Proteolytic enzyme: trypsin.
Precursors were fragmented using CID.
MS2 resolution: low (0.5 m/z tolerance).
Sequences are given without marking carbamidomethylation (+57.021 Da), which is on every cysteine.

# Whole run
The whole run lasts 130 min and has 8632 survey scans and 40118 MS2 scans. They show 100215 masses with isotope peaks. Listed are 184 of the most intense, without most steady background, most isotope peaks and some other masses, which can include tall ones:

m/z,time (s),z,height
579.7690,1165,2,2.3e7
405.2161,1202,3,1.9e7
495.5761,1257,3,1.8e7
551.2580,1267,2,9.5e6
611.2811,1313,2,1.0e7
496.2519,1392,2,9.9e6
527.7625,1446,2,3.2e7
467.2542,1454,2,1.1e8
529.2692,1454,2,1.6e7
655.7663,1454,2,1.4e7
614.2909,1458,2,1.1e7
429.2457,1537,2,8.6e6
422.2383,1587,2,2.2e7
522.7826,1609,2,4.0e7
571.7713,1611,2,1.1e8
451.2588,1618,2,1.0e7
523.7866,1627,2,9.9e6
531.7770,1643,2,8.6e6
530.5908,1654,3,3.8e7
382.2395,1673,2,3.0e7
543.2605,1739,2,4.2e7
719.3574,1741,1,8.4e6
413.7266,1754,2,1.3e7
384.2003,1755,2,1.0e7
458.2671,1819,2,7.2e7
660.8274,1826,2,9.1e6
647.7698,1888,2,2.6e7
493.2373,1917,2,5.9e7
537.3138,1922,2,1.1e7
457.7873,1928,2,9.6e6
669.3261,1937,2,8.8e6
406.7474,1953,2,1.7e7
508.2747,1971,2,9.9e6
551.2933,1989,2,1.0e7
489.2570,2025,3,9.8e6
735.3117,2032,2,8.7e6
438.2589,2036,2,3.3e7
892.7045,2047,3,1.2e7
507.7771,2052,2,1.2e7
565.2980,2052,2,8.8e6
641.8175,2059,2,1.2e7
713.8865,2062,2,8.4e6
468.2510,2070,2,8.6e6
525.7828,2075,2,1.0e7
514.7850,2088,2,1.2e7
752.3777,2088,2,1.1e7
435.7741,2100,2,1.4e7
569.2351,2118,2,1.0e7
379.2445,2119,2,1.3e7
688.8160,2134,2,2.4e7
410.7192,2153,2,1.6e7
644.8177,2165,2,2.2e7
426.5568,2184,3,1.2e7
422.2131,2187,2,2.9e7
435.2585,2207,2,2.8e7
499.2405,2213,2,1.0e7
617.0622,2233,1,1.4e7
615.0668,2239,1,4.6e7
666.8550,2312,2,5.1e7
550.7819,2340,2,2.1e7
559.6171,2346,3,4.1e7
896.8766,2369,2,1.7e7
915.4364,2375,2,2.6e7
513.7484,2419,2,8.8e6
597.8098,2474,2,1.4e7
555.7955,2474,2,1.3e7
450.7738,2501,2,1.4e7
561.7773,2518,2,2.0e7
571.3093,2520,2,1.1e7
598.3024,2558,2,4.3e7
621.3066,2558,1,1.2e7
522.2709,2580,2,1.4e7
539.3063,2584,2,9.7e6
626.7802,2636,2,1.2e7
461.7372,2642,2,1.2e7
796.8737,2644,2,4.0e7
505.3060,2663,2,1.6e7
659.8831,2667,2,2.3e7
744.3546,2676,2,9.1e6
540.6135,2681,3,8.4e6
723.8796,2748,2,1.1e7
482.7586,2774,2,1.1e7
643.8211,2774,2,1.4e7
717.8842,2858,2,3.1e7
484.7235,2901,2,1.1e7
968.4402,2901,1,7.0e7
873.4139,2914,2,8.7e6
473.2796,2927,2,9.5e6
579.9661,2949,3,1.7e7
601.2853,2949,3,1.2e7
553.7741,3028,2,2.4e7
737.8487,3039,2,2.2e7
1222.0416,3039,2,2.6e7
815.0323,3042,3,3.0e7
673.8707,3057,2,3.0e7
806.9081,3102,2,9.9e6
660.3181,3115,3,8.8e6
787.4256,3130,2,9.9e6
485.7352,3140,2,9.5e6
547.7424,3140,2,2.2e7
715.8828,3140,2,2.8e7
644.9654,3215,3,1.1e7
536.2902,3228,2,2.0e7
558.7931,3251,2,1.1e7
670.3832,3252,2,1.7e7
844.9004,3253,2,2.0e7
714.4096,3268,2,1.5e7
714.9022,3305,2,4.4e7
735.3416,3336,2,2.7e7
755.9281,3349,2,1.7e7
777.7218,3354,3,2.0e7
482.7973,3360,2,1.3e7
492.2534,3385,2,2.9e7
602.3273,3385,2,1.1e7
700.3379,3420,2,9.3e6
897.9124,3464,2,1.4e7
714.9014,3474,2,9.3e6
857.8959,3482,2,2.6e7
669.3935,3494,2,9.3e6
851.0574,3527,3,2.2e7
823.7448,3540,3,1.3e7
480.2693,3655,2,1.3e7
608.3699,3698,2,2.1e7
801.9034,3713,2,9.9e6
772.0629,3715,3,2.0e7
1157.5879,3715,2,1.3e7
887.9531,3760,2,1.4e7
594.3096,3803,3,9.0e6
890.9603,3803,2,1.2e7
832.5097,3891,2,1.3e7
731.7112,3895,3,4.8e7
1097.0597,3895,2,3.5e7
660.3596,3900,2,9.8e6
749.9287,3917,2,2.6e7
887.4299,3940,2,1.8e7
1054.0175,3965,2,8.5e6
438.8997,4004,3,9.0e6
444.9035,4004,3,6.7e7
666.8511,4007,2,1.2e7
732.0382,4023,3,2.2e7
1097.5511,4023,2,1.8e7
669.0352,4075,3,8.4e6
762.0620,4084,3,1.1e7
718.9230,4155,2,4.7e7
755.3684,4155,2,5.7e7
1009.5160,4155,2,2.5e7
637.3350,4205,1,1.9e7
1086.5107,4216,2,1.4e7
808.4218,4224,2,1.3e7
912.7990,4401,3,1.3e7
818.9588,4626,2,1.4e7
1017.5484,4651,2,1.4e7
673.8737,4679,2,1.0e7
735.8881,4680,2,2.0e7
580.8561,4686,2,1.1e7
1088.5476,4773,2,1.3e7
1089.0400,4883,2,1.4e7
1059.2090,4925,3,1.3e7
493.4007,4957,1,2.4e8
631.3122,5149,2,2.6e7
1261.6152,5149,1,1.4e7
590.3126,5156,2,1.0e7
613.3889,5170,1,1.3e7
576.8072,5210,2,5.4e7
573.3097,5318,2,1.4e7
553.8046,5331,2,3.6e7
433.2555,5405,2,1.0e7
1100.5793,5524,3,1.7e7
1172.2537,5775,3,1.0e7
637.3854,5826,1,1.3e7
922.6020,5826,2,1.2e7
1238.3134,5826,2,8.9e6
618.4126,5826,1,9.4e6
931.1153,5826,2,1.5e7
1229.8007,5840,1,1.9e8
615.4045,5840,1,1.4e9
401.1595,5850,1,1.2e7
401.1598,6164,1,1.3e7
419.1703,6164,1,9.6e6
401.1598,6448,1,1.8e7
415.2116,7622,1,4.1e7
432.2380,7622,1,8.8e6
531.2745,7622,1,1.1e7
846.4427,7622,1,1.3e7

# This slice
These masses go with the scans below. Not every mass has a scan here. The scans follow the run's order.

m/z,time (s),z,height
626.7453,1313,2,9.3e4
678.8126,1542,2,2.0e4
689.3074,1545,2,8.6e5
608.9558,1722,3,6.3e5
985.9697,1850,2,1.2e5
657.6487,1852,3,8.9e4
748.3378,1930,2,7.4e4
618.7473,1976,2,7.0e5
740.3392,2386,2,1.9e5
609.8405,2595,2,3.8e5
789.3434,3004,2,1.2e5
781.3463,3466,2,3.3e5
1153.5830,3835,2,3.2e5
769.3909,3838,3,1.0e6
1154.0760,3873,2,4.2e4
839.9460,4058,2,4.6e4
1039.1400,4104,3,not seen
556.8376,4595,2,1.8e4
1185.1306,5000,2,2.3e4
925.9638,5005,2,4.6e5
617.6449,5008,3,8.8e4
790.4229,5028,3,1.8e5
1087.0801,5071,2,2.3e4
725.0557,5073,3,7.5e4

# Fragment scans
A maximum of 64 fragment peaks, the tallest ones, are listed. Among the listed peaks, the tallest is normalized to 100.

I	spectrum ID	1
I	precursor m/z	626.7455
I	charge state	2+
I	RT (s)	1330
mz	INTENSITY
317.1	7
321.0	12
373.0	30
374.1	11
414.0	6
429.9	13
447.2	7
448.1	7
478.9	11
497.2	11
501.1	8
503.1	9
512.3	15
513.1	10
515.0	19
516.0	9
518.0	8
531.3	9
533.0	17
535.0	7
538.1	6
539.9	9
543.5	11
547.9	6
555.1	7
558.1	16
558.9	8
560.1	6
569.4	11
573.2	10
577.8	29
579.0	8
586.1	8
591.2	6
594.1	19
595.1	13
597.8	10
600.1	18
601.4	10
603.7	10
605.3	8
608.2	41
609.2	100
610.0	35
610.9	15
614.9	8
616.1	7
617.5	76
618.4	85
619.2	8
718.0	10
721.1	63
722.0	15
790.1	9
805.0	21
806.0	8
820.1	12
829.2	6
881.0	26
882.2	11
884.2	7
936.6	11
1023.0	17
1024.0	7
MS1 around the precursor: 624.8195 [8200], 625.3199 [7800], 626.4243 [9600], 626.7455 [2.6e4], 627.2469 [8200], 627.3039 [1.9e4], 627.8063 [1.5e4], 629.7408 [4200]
Candidate peptides: {"DNSMSSYM(+15.99)SSK": 0.98}
Annotation:
321.0: y3
429.9: b4-18
518.0: b5-17
535.0: b5
617.5: p-18^2
618.4: p-17^2
718.0: y6
805.0: y7
806.0: y7+i
1023.0: y9
1024.0: y9+i

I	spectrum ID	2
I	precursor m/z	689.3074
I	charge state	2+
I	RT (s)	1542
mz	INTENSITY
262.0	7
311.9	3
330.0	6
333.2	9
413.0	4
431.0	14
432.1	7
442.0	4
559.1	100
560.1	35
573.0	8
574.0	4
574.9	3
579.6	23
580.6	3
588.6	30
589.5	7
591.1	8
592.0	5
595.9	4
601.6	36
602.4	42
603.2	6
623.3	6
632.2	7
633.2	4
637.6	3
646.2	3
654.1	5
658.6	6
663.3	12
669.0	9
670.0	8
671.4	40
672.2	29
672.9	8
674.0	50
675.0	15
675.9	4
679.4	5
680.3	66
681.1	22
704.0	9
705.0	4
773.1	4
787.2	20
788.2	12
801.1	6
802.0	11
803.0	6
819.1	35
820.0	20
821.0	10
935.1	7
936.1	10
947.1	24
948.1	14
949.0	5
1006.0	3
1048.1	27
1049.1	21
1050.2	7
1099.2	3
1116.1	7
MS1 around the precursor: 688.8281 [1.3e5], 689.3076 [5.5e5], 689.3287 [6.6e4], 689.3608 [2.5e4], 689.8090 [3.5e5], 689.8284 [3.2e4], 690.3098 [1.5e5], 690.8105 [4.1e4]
Candidate peptides: {"NSQTCLDPEASR": 0.99}
Annotation:
262.0: y2
311.9: b3-18
330.0: b3
333.2: y3
413.0: b4-18
431.0: b4
559.1: y5
560.1: y5+i
573.0: b5-18
579.6: y10-18^2
588.6: y10^2
591.1: b5
632.2: y11^2
674.0: y6
675.0: y6+i
680.3: p-18^2
704.0: b6
705.0: b6+i
787.2: y7
788.2: y7+i
801.1: b7-18
819.1: b7
820.0: b7+i
947.1: y8
948.1: y8+i
1099.2: b10-17
1116.1: b10

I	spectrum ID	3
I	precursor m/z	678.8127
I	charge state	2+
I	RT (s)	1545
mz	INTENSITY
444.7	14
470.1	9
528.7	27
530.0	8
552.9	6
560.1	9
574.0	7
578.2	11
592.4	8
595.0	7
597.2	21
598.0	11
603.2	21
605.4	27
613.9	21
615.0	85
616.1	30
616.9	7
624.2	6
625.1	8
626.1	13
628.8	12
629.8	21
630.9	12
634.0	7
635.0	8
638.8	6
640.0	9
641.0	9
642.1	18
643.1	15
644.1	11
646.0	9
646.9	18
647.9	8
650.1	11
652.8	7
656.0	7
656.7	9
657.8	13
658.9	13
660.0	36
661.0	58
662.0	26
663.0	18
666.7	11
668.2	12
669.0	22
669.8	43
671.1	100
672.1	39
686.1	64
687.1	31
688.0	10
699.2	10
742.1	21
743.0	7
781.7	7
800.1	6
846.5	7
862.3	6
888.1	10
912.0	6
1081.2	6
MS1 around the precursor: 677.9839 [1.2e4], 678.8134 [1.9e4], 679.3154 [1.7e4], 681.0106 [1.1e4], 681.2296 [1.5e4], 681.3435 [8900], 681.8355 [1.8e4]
Candidate peptides: {"KEEEVAPPAEEE": 0.40}
Annotation:
574.0: y5
597.2: b5-18
615.0: b5
616.1: b5+i
668.2: b6-18
669.8: p-18^2
671.1: y6
672.1: y6+i
686.1: b6
687.1: b6+i
742.1: y7
743.0: y7+i
862.3: b8-18
1081.2: y10-18

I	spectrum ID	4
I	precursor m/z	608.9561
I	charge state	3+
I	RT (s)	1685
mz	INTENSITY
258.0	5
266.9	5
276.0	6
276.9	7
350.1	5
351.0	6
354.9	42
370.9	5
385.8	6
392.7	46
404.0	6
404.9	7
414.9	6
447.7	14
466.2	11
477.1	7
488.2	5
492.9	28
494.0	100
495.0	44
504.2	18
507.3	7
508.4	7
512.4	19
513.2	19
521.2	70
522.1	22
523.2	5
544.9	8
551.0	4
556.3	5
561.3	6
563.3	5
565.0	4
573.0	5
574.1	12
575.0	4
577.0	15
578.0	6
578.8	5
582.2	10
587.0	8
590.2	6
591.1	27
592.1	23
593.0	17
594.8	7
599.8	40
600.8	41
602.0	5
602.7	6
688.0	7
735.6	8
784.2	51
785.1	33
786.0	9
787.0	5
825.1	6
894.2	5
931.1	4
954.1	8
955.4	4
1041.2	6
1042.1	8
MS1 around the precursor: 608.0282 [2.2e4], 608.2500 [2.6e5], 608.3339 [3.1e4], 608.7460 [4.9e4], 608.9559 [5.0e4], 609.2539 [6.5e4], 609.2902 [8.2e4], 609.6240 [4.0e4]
Candidate peptides: no peptide assigned

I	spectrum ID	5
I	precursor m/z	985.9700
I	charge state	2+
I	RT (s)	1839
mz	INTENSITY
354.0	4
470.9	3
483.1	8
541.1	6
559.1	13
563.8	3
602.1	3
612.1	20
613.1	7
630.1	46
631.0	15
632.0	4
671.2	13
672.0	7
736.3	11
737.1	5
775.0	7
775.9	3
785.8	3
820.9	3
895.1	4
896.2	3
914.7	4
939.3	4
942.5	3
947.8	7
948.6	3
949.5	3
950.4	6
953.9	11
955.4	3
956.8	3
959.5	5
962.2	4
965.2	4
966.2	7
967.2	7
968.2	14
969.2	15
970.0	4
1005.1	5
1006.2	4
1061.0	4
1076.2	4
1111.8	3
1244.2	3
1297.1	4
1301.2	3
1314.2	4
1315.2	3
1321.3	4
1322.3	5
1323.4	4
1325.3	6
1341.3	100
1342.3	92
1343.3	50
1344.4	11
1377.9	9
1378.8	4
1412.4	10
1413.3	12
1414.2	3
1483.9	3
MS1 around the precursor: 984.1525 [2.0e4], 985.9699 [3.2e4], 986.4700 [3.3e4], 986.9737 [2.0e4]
Candidate peptides: {"AAEESAAPPAATEGEASAAAAK": 0.90}
Annotation:
541.1: b6-18
559.1: b6
602.1: a7
612.1: b7-18
613.1: b7-18+i
630.1: b7
631.0: b7+i
671.2: y15^2
775.0: y9
775.9: y9+i
785.8: y18^2
895.1: b10
914.7: y20^2
950.4: y21^2
966.2: b11
1005.1: y11
1006.2: y11+i
1076.2: y12
1341.3: y15
1342.3: y15+i
1412.4: y16

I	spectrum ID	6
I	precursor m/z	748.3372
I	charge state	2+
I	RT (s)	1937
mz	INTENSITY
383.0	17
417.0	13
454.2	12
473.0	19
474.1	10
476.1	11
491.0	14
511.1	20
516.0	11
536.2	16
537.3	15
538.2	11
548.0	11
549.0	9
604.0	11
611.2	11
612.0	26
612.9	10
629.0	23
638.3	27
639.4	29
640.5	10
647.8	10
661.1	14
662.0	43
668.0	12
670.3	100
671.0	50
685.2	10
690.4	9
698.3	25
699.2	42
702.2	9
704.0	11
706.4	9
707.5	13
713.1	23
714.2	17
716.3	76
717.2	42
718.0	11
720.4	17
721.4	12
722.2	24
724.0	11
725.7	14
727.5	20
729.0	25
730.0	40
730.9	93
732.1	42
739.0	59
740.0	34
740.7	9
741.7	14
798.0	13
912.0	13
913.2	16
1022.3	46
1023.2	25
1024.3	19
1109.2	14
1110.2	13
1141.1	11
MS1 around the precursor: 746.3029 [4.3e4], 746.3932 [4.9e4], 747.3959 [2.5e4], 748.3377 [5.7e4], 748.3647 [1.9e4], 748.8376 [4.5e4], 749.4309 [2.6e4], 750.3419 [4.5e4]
Candidate peptides: {"VGPTTQNWTGCM(+15.99)K": 0.99}
Annotation:
454.2: y3
511.1: y4
612.0: y5
612.9: y5+i
670.3: y11^2
698.3: b7
699.2: y12^2
739.0: p-18^2

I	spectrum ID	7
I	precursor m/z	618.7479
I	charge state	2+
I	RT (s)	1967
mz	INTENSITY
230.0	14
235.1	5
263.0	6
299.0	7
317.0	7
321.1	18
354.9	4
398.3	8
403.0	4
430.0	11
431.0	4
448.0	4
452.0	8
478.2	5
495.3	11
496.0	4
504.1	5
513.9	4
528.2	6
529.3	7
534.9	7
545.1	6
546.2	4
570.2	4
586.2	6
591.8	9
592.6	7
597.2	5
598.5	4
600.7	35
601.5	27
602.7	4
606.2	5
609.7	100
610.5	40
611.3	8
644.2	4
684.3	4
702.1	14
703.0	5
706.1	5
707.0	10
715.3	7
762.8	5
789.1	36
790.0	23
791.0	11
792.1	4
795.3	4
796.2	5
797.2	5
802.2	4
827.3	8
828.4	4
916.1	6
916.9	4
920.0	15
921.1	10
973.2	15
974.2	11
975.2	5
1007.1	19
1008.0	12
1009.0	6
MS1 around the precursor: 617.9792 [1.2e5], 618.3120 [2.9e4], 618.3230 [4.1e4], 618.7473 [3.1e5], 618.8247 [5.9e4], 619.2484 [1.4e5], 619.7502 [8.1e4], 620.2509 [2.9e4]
Relative to scan 1, the neutral mass is about 16.00 Da lighter. The peaks in common include scan 1's b5 and y3. Shifted by that mass: scan 1's y6 to 702.1, y7 to 789.1, y9 to 1007.1.
Candidate peptides: {"DNSMSSYMSSK": 0.99}
Annotation:
230.0: b2
299.0: b3-18
317.0: b3
321.1: y3
430.0: b4-18
448.0: b4
452.0: y4
495.3: y9-18^2
534.9: b5
597.2: y5-18
609.7: p-18^2
702.1: y6
703.0: y6+i
789.1: y7
790.0: y7+i
916.1: b8
916.9: b8+i
920.0: y8
921.1: y8+i
1007.1: y9
1008.0: y9+i

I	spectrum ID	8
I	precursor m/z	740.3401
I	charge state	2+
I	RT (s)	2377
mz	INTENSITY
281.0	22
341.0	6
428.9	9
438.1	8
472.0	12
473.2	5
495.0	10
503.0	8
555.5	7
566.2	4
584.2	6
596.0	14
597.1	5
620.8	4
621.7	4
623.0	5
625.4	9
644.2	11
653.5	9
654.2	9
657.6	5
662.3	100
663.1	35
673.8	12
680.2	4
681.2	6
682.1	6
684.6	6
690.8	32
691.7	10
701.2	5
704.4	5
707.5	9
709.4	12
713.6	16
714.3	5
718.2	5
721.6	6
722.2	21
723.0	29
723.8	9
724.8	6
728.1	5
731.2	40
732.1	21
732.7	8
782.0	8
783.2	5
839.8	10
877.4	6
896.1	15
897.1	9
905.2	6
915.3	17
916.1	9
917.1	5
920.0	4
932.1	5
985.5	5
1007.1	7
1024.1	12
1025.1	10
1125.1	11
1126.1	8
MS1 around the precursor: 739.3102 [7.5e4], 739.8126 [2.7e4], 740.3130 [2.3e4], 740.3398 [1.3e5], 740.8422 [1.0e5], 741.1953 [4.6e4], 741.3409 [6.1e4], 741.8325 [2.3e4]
Relative to scan 6, the neutral mass is about 15.99 Da lighter. Moved by the same mass, divided by the ion's charge: scan 6's y4 to 495.0, y5 to 596.0, y11^2 to 662.3, y12^2 to 690.8.
Candidate peptides: {"VGPTTQNWTGCMK": 0.99}
Annotation:
438.1: y3 or b5-18
495.0: y4
584.2: b6
596.0: y5
597.1: y5+i
662.3: y11^2
680.2: b7-18
681.2: b7-17
690.8: y12^2
731.2: p-18^2
782.0: y6
896.1: y7
897.1: y7+i
1007.1: y8-17
1024.1: y8
1125.1: y9
1126.1: y9+i

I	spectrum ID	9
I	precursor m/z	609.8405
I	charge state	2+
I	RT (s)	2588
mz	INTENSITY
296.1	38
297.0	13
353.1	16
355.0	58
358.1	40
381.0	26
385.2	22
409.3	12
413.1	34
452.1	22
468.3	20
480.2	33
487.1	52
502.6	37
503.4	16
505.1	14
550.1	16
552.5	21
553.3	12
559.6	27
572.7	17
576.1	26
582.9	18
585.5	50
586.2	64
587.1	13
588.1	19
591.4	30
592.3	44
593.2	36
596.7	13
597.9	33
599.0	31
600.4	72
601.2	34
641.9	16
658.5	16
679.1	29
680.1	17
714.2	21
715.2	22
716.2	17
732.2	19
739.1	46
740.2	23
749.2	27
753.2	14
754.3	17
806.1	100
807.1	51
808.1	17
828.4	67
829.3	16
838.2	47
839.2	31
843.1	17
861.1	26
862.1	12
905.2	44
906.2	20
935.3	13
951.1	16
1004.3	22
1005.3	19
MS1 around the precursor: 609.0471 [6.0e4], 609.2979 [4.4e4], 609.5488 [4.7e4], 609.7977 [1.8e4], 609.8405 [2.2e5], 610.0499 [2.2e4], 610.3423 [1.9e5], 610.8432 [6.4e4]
Candidate peptides: {"LTVVGYVEPNK": 0.99}
Annotation:
296.1: b3-18
358.1: y3
385.2: a4
413.1: b4
452.1: b5-18
487.1: y4
502.6: y9^2
586.2: y5
587.1: y5+i
600.4: p-18^2
714.2: b7-18
732.2: b7 or y6-17
749.2: y6
806.1: y7
807.1: y7+i
861.1: b8
862.1: b8+i
905.2: y8
906.2: y8+i
1004.3: y9

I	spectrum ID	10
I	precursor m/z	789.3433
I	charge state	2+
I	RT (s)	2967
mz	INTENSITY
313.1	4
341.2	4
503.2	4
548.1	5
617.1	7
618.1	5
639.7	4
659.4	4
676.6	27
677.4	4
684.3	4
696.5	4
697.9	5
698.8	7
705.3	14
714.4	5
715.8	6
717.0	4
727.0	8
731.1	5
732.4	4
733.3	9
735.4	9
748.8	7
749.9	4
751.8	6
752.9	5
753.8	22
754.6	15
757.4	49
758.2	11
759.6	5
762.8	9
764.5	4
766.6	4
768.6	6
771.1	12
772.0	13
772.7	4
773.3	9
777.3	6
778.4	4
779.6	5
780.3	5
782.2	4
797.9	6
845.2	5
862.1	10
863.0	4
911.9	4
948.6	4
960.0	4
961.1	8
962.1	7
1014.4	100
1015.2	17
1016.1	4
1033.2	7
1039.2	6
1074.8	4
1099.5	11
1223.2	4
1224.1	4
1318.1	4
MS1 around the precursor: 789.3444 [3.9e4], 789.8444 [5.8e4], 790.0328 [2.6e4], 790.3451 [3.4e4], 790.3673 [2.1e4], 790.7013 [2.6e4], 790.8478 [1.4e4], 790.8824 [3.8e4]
Candidate peptides: {"APWDM(+15.99)VEDDNEIK": 0.99}
Annotation:
503.2: y4
617.1: b5
705.3: y11^2
733.3: y6
753.8: y12^2
780.3: p-18^2
862.1: y7
863.0: y7+i
961.1: y8
1223.2: y10
1224.1: y10+i

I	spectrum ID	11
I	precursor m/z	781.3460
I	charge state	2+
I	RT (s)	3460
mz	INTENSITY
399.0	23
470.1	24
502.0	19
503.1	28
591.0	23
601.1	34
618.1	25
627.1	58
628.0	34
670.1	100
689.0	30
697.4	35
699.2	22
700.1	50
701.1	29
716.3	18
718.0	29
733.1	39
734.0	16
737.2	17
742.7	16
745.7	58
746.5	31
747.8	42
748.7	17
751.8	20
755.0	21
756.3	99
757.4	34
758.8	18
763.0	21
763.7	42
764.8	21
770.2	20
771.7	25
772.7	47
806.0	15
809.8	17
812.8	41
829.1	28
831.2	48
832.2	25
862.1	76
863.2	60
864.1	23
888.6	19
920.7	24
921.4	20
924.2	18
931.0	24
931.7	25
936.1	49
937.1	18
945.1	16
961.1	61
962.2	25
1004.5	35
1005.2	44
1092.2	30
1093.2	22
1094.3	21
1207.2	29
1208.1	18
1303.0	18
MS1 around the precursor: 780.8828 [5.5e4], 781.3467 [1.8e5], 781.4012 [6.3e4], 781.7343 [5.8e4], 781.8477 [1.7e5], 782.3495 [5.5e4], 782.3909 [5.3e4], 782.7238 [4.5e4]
Compared with scan 10, the neutral mass is about 15.99 Da lighter. Shared peaks include scan 10's y4, y6, y7 and y8. Moved by the same mass, divided by the ion's charge: scan 10's b5 to 601.1, y10 to 1207.2, y11^2 to 697.4, y12^2 to 745.7.
Candidate peptides: {"APWDMVEDDNEIK": 0.99}
Annotation:
470.1: b4
503.1: y4
601.1: b5
618.1: y5
697.4: y11^2
700.1: b6
701.1: b6+i
733.1: y6
734.0: y6+i
745.7: y12^2
829.1: b7
862.1: y7
961.1: y8
962.2: y8+i
1092.2: y9
1093.2: y9+i
1207.2: y10
1208.1: y10+i

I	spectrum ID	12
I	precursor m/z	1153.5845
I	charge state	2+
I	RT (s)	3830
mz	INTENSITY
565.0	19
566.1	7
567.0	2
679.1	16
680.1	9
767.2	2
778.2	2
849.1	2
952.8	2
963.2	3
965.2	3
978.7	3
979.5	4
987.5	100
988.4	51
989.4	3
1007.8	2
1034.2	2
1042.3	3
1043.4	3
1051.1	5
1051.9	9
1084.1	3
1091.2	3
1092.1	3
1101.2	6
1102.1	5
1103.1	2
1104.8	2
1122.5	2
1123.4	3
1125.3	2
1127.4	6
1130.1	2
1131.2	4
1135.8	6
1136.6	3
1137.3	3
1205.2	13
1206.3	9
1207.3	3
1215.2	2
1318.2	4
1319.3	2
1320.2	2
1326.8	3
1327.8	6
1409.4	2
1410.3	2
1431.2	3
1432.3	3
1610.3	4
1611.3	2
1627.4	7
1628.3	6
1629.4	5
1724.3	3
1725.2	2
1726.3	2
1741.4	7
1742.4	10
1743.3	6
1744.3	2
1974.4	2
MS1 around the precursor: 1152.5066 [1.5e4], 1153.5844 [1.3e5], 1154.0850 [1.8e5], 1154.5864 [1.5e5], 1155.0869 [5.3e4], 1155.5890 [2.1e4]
Candidate peptides: {"GFQPGPYQLLGGGANAVNPGYTK": 0.99}
Annotation:
565.0: y5
679.1: y6
680.1: y6+i
778.2: y7
849.1: y8
963.2: y9
987.5: y20^2
1034.2: y10
1051.9: y21^2
1101.2: b10
1102.1: b10+i
1205.2: y13
1206.3: y13+i
1215.2: b12
1627.4: b17
1628.3: b17+i

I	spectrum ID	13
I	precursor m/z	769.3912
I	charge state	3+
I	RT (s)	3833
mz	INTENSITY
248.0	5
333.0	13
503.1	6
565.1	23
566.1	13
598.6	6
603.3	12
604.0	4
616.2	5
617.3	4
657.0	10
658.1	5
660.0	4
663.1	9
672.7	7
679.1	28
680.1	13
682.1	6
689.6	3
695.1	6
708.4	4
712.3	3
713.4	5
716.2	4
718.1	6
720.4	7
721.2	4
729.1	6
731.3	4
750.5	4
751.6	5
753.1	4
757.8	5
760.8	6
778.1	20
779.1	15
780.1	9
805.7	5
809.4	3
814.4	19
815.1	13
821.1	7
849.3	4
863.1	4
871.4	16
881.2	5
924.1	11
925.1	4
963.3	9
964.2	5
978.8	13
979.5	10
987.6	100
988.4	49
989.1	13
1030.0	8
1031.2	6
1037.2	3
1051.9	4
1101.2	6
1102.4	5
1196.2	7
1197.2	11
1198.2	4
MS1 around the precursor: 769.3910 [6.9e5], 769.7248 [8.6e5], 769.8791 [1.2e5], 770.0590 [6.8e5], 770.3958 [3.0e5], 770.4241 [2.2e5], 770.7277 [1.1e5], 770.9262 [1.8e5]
The same neutral mass as scan 12, in a different charge state and at about the same time. Shared peaks include that scan's y5, y6, y7, y8, y9 and y20^2.
Candidate peptides: {"GFQPGPYQLLGGGANAVNPGYTK": 0.99}
Annotation:
248.0: y2
333.0: b3
565.1: y5
603.3: y13^2
663.1: b14-18^2
679.1: y6
680.1: y6+i
716.2: y15^2
778.1: y7
814.4: b17^2
849.3: y8
871.4: b18^2
963.3: y9
964.2: y9+i
987.6: y20^2
1030.0: b21^2

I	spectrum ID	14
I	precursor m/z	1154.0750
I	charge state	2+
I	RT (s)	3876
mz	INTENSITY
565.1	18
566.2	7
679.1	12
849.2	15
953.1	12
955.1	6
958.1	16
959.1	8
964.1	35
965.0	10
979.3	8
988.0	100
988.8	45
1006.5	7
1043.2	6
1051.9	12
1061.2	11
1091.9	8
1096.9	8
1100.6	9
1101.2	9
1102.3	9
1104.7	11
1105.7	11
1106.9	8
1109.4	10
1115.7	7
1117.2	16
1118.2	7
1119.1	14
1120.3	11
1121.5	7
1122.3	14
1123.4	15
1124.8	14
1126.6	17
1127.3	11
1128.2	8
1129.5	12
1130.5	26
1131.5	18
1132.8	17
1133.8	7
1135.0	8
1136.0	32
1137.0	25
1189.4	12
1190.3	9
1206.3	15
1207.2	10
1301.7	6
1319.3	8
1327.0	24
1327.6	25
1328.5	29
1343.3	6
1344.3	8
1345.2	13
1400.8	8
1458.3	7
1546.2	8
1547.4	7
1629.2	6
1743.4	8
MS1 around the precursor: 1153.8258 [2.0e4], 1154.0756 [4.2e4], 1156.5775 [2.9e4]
Relative to scan 12, this peptide measures about 0.98 Da heavier. Shared peaks include that scan's b10, y5, y6, y8, y20^2 and y21^2.
Candidate peptides: {"GFQPGPYQLLGGGAN(+0.98)AVNPGYTK": 0.70}
Annotation:
565.1: y5
679.1: y6
849.2: y8
964.1: y9
965.0: y9+i
988.0: y20^2
1051.9: y21^2
1101.2: b10
1189.4: y13-17
1190.3: y13-17+i
1206.3: y13
1207.2: y13+i
1319.3: y14
1343.3: b14
1458.3: b15

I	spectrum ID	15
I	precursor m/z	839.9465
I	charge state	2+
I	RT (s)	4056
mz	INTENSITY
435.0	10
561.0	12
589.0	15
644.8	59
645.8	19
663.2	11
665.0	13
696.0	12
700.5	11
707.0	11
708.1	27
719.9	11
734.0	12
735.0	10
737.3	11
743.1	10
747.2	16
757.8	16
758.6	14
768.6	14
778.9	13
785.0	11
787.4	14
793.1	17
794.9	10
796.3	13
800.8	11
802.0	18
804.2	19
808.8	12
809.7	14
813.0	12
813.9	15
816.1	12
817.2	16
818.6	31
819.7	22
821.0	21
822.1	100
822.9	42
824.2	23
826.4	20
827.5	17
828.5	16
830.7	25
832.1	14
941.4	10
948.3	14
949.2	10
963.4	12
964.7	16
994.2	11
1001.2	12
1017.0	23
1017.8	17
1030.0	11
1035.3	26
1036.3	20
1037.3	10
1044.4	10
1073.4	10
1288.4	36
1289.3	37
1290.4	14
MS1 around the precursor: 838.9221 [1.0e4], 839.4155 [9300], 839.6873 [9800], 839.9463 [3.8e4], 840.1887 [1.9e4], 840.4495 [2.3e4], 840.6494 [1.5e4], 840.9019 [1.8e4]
Candidate peptides: unidentified

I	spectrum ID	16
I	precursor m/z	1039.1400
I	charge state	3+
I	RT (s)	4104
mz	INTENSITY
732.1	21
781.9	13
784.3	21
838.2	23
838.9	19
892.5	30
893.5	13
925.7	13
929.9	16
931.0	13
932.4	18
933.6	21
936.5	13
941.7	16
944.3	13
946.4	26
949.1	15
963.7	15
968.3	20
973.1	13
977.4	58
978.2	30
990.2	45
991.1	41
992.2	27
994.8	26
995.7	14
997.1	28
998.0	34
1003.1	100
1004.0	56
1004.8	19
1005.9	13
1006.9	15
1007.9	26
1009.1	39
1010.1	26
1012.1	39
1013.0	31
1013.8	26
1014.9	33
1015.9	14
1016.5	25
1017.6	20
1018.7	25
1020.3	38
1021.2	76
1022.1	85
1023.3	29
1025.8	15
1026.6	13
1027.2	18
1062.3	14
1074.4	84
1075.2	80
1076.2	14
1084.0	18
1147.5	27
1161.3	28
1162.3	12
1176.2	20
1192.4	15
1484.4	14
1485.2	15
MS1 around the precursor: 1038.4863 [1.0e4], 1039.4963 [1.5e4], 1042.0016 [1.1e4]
Candidate peptides: {"AGACSTCAGLLVSGEVDQSDGSFLDDNQIK picked at isotope +1": 0.60}
Annotation:
977.4: y18^2
990.2: b20^2
1027.2: y19^2
1062.3: b22^2 or b11
1192.4: b24^2

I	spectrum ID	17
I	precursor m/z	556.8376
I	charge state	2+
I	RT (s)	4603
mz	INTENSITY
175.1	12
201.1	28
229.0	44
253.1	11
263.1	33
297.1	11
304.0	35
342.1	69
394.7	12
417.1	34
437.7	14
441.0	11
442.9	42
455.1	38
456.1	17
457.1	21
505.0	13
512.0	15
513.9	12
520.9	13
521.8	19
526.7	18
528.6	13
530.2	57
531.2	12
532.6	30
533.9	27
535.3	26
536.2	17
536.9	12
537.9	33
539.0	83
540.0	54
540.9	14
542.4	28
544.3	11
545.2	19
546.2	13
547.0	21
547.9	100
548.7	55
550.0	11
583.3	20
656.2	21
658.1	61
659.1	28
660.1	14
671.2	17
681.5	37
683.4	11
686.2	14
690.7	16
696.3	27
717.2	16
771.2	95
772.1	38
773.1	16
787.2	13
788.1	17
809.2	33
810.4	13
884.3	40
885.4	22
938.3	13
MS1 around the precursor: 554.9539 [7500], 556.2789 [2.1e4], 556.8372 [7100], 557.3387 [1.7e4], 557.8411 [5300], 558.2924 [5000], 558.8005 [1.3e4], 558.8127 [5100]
Candidate peptides: {"DLILQLIER": 0.50, "DILLQILER": 0.50}
Annotation, taking the likeliest candidate:
175.1: y1
201.1: a2
229.0: b2
304.0: y2
342.1: b3
417.1: y3
442.9: y7^2
455.1: b4
530.2: y4
531.2: y4+i
547.9: p-18^2
583.3: b5
658.1: y5
659.1: y5+i
696.3: b6
771.2: y6
772.1: y6+i
809.2: b7
810.4: b7+i
884.3: y7
885.4: y7+i

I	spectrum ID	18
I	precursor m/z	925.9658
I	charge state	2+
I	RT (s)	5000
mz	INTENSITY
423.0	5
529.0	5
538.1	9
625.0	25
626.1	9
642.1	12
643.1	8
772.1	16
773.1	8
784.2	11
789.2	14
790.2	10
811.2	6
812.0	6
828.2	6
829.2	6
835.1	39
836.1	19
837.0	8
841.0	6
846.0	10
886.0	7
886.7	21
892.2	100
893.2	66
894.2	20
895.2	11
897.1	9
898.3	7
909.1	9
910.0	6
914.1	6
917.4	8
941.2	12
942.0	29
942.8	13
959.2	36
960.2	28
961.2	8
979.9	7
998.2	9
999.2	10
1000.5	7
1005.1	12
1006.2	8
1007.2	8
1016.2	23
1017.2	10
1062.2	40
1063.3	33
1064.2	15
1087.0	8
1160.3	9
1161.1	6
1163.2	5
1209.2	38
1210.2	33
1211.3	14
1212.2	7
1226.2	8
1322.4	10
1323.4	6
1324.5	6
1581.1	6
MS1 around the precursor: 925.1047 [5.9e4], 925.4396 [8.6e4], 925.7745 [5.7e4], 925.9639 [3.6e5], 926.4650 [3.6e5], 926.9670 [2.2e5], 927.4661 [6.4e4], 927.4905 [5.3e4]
Candidate peptides: {"NGVEEIFGLGPLSDFEK": 0.99}
Annotation:
423.0: y3
529.0: b5
538.1: y4
625.0: y5 or b6-17
642.1: b6
772.1: b7-17
773.1: b7-17+i
789.2: b7
828.2: b8-18
829.2: b8-17
835.1: y7
836.1: y7+i
846.0: b8
892.2: y8
893.2: y8+i
941.2: b9-18
959.2: b9
998.2: b10-18
999.2: b10-17
1005.1: y9
1006.2: y9+i
1016.2: b10
1017.2: b10+i
1062.2: y10
1063.3: y10+i
1209.2: y11
1210.2: y11+i
1226.2: b12
1322.4: y12
1323.4: y12+i

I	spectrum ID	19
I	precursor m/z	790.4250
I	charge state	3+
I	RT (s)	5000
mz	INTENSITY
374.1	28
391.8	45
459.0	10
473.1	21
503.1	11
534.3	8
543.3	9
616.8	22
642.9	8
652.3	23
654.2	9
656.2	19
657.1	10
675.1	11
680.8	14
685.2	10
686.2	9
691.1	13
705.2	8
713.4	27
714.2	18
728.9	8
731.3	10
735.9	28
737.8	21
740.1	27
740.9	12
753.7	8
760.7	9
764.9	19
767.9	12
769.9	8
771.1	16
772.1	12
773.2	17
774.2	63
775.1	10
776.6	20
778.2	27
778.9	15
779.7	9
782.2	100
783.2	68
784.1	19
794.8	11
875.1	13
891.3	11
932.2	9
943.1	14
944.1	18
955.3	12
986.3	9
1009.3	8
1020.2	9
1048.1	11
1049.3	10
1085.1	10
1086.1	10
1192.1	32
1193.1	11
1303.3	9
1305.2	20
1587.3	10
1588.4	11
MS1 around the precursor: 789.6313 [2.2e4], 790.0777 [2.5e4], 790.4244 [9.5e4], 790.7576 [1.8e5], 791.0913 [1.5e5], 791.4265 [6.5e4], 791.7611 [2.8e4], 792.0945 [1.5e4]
Candidate peptides: {"PGLQFIDNSLFAGNLPPELAQK": 0.90}
Annotation:
391.8: y7^2
459.0: y4
543.3: b10^2 or b5
616.8: b11^2
642.9: y12^2
652.3: b12^2
656.2: b6
657.1: b6+i
680.8: b13^2
685.2: y6
737.8: b14^2
771.1: b7
782.2: y7
891.3: b17^2
955.3: b9-17
1009.3: y9
1048.1: b20^2
1303.3: b12

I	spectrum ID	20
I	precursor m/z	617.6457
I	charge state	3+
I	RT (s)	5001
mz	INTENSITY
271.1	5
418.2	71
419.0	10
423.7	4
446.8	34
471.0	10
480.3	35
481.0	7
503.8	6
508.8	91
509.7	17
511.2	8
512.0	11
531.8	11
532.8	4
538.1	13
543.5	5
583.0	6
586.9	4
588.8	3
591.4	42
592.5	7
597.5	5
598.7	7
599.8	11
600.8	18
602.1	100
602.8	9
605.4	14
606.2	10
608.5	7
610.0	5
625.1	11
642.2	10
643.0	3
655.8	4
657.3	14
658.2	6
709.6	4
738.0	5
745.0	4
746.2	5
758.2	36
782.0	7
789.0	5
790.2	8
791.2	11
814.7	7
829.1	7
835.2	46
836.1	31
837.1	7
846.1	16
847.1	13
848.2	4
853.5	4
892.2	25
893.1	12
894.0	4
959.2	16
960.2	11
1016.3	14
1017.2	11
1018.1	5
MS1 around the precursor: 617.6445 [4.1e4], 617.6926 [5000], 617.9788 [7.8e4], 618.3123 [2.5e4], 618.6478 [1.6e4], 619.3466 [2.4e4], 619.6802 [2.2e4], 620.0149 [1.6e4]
Same neutral mass as scan 18, in a different charge state and at about the same time. Recurring here: scan 18's b6, b7, b8, b9, b10, y4, y7 and y8.
Candidate peptides: {"NGVEEIFGLGPLSDFEK": 0.99}
Annotation:
418.2: y7^2
446.8: y8^2
471.0: b9-18^2
480.3: b9^2
508.8: b10^2
512.0: b5-17
531.8: y10^2
538.1: y4
605.4: y11^2
625.1: y5
642.2: b6
657.3: b13^2
789.0: b7
791.2: y14^2
829.1: b8-17
835.2: y7
836.1: y7+i
846.1: b8
892.2: y8
893.1: y8+i
959.2: b9
960.2: b9+i
1016.3: b10
1017.2: b10+i

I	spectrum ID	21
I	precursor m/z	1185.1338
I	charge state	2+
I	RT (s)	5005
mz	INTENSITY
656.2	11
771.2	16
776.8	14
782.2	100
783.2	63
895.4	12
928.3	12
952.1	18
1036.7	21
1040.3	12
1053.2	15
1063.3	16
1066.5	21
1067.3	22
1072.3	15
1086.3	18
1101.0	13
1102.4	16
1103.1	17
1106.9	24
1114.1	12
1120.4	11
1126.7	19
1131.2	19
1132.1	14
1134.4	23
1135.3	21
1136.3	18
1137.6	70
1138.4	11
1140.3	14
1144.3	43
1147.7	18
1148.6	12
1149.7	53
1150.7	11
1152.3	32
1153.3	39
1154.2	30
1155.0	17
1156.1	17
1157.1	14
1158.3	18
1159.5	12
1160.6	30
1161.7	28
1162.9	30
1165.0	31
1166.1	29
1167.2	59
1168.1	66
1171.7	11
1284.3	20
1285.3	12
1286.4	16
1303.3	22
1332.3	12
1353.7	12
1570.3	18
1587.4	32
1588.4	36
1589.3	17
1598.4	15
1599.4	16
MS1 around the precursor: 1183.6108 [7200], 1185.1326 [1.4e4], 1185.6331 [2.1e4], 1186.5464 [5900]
The same neutral mass as scan 19, in a different charge state and at about the same time. The peaks in common include that scan's b6, b7, b12 and y7.
Candidate peptides: {"PGLQFIDNSLFAGNLPPELAQK": 0.70}
Annotation:
656.2: b6
771.2: b7
782.2: y7
783.2: y7+i
895.4: y8
1066.5: y10
1067.3: b10-18
1120.4: y11-17
1137.6: y11
1138.4: y11+i
1284.3: y12
1286.4: b12-17
1303.3: b12
1587.4: b15
1588.4: b15+i

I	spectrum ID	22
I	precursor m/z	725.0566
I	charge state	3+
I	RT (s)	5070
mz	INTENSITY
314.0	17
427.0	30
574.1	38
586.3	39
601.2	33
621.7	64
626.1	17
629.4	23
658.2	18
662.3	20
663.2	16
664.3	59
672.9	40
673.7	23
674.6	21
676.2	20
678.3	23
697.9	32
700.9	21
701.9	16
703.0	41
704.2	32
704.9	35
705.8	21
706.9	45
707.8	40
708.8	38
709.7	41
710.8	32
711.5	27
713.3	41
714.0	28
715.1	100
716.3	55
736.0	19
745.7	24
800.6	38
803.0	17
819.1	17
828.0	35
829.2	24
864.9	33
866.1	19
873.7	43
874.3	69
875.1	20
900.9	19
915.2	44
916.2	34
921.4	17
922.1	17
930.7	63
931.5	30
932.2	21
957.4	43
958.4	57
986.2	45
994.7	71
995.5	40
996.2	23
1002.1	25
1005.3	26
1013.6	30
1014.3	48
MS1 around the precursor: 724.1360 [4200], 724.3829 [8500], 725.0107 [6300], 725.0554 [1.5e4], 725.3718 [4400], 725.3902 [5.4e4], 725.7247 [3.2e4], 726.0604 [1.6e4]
Candidate peptides: {"AIEIFEDIAQQSLNNNLLK": 0.99}
Annotation:
314.0: b3
427.0: b4
574.1: b5
586.3: y10^2
601.2: y5
621.7: y11^2
678.3: y12^2
703.0: b6
715.1: y6
716.3: y6+i
736.0: y13^2
800.6: y14^2
874.3: y15^2
900.9: b16^2
915.2: y8
930.7: y16^2
957.4: b17^2
994.7: y17^2
1002.1: b9
1014.3: b18^2

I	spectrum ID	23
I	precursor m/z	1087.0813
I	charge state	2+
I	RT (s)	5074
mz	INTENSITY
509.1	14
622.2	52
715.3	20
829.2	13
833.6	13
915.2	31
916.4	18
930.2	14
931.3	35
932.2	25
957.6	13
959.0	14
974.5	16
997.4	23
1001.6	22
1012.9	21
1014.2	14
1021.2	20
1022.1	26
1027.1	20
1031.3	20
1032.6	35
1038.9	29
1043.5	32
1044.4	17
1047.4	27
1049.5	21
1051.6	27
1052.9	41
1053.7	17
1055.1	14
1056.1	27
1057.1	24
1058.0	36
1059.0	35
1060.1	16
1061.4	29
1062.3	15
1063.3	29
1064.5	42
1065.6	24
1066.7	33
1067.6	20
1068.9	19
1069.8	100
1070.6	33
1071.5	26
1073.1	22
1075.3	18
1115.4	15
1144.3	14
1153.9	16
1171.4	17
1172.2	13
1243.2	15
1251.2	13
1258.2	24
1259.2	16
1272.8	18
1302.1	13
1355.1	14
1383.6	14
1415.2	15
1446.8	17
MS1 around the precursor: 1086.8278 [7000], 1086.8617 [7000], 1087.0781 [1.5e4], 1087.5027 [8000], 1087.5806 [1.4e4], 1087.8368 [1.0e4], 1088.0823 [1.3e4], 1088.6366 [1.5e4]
The same neutral mass as scan 22, in a different charge state and at about the same time. The peaks in common include scan 22's y6, y8 and y11^2.
Candidate peptides: {"AIEIFEDIAQQSLNNNLLK": 0.90}
Annotation:
622.2: y11^2
715.3: y6
915.2: y8
916.4: y8+i
931.3: b8
932.2: b8+i
1043.5: y9
1044.4: y9+i
1051.6: y18^2
1171.4: y10
1172.2: y10+i
1258.2: b11
1259.2: b11+i

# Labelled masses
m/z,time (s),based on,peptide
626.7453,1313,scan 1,DNSMSSYM(+15.99)SSK
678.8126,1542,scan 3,KEEEVAPPAEEE (only a guess)
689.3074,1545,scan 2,NSQTCLDPEASR
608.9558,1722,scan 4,no label
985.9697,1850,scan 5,AAEESAAPPAATEGEASAAAAK
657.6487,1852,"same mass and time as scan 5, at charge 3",AAEESAAPPAATEGEASAAAAK
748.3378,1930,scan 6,VGPTTQNWTGCM(+15.99)K
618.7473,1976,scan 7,DNSMSSYMSSK
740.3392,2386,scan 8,VGPTTQNWTGCMK
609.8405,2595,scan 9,LTVVGYVEPNK
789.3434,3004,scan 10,APWDM(+15.99)VEDDNEIK
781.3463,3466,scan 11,APWDMVEDDNEIK
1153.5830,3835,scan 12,GFQPGPYQLLGGGANAVNPGYTK
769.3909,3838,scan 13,GFQPGPYQLLGGGANAVNPGYTK
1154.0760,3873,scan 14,GFQPGPYQLLGGGAN(+0.98)AVNPGYTK (uncertain)
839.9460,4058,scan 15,no label
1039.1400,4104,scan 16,AGACSTCAGLLVSGEVDQSDGSFLDDNQIK picked at isotope +1 (uncertain)
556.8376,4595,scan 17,DLILQLIER (I or L uncertain)
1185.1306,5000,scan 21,PGLQFIDNSLFAGNLPPELAQK (uncertain)
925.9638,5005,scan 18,NGVEEIFGLGPLSDFEK
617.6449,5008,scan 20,NGVEEIFGLGPLSDFEK
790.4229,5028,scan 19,PGLQFIDNSLFAGNLPPELAQK
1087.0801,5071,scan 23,AIEIFEDIAQQSLNNNLLK
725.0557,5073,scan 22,AIEIFEDIAQQSLNNNLLK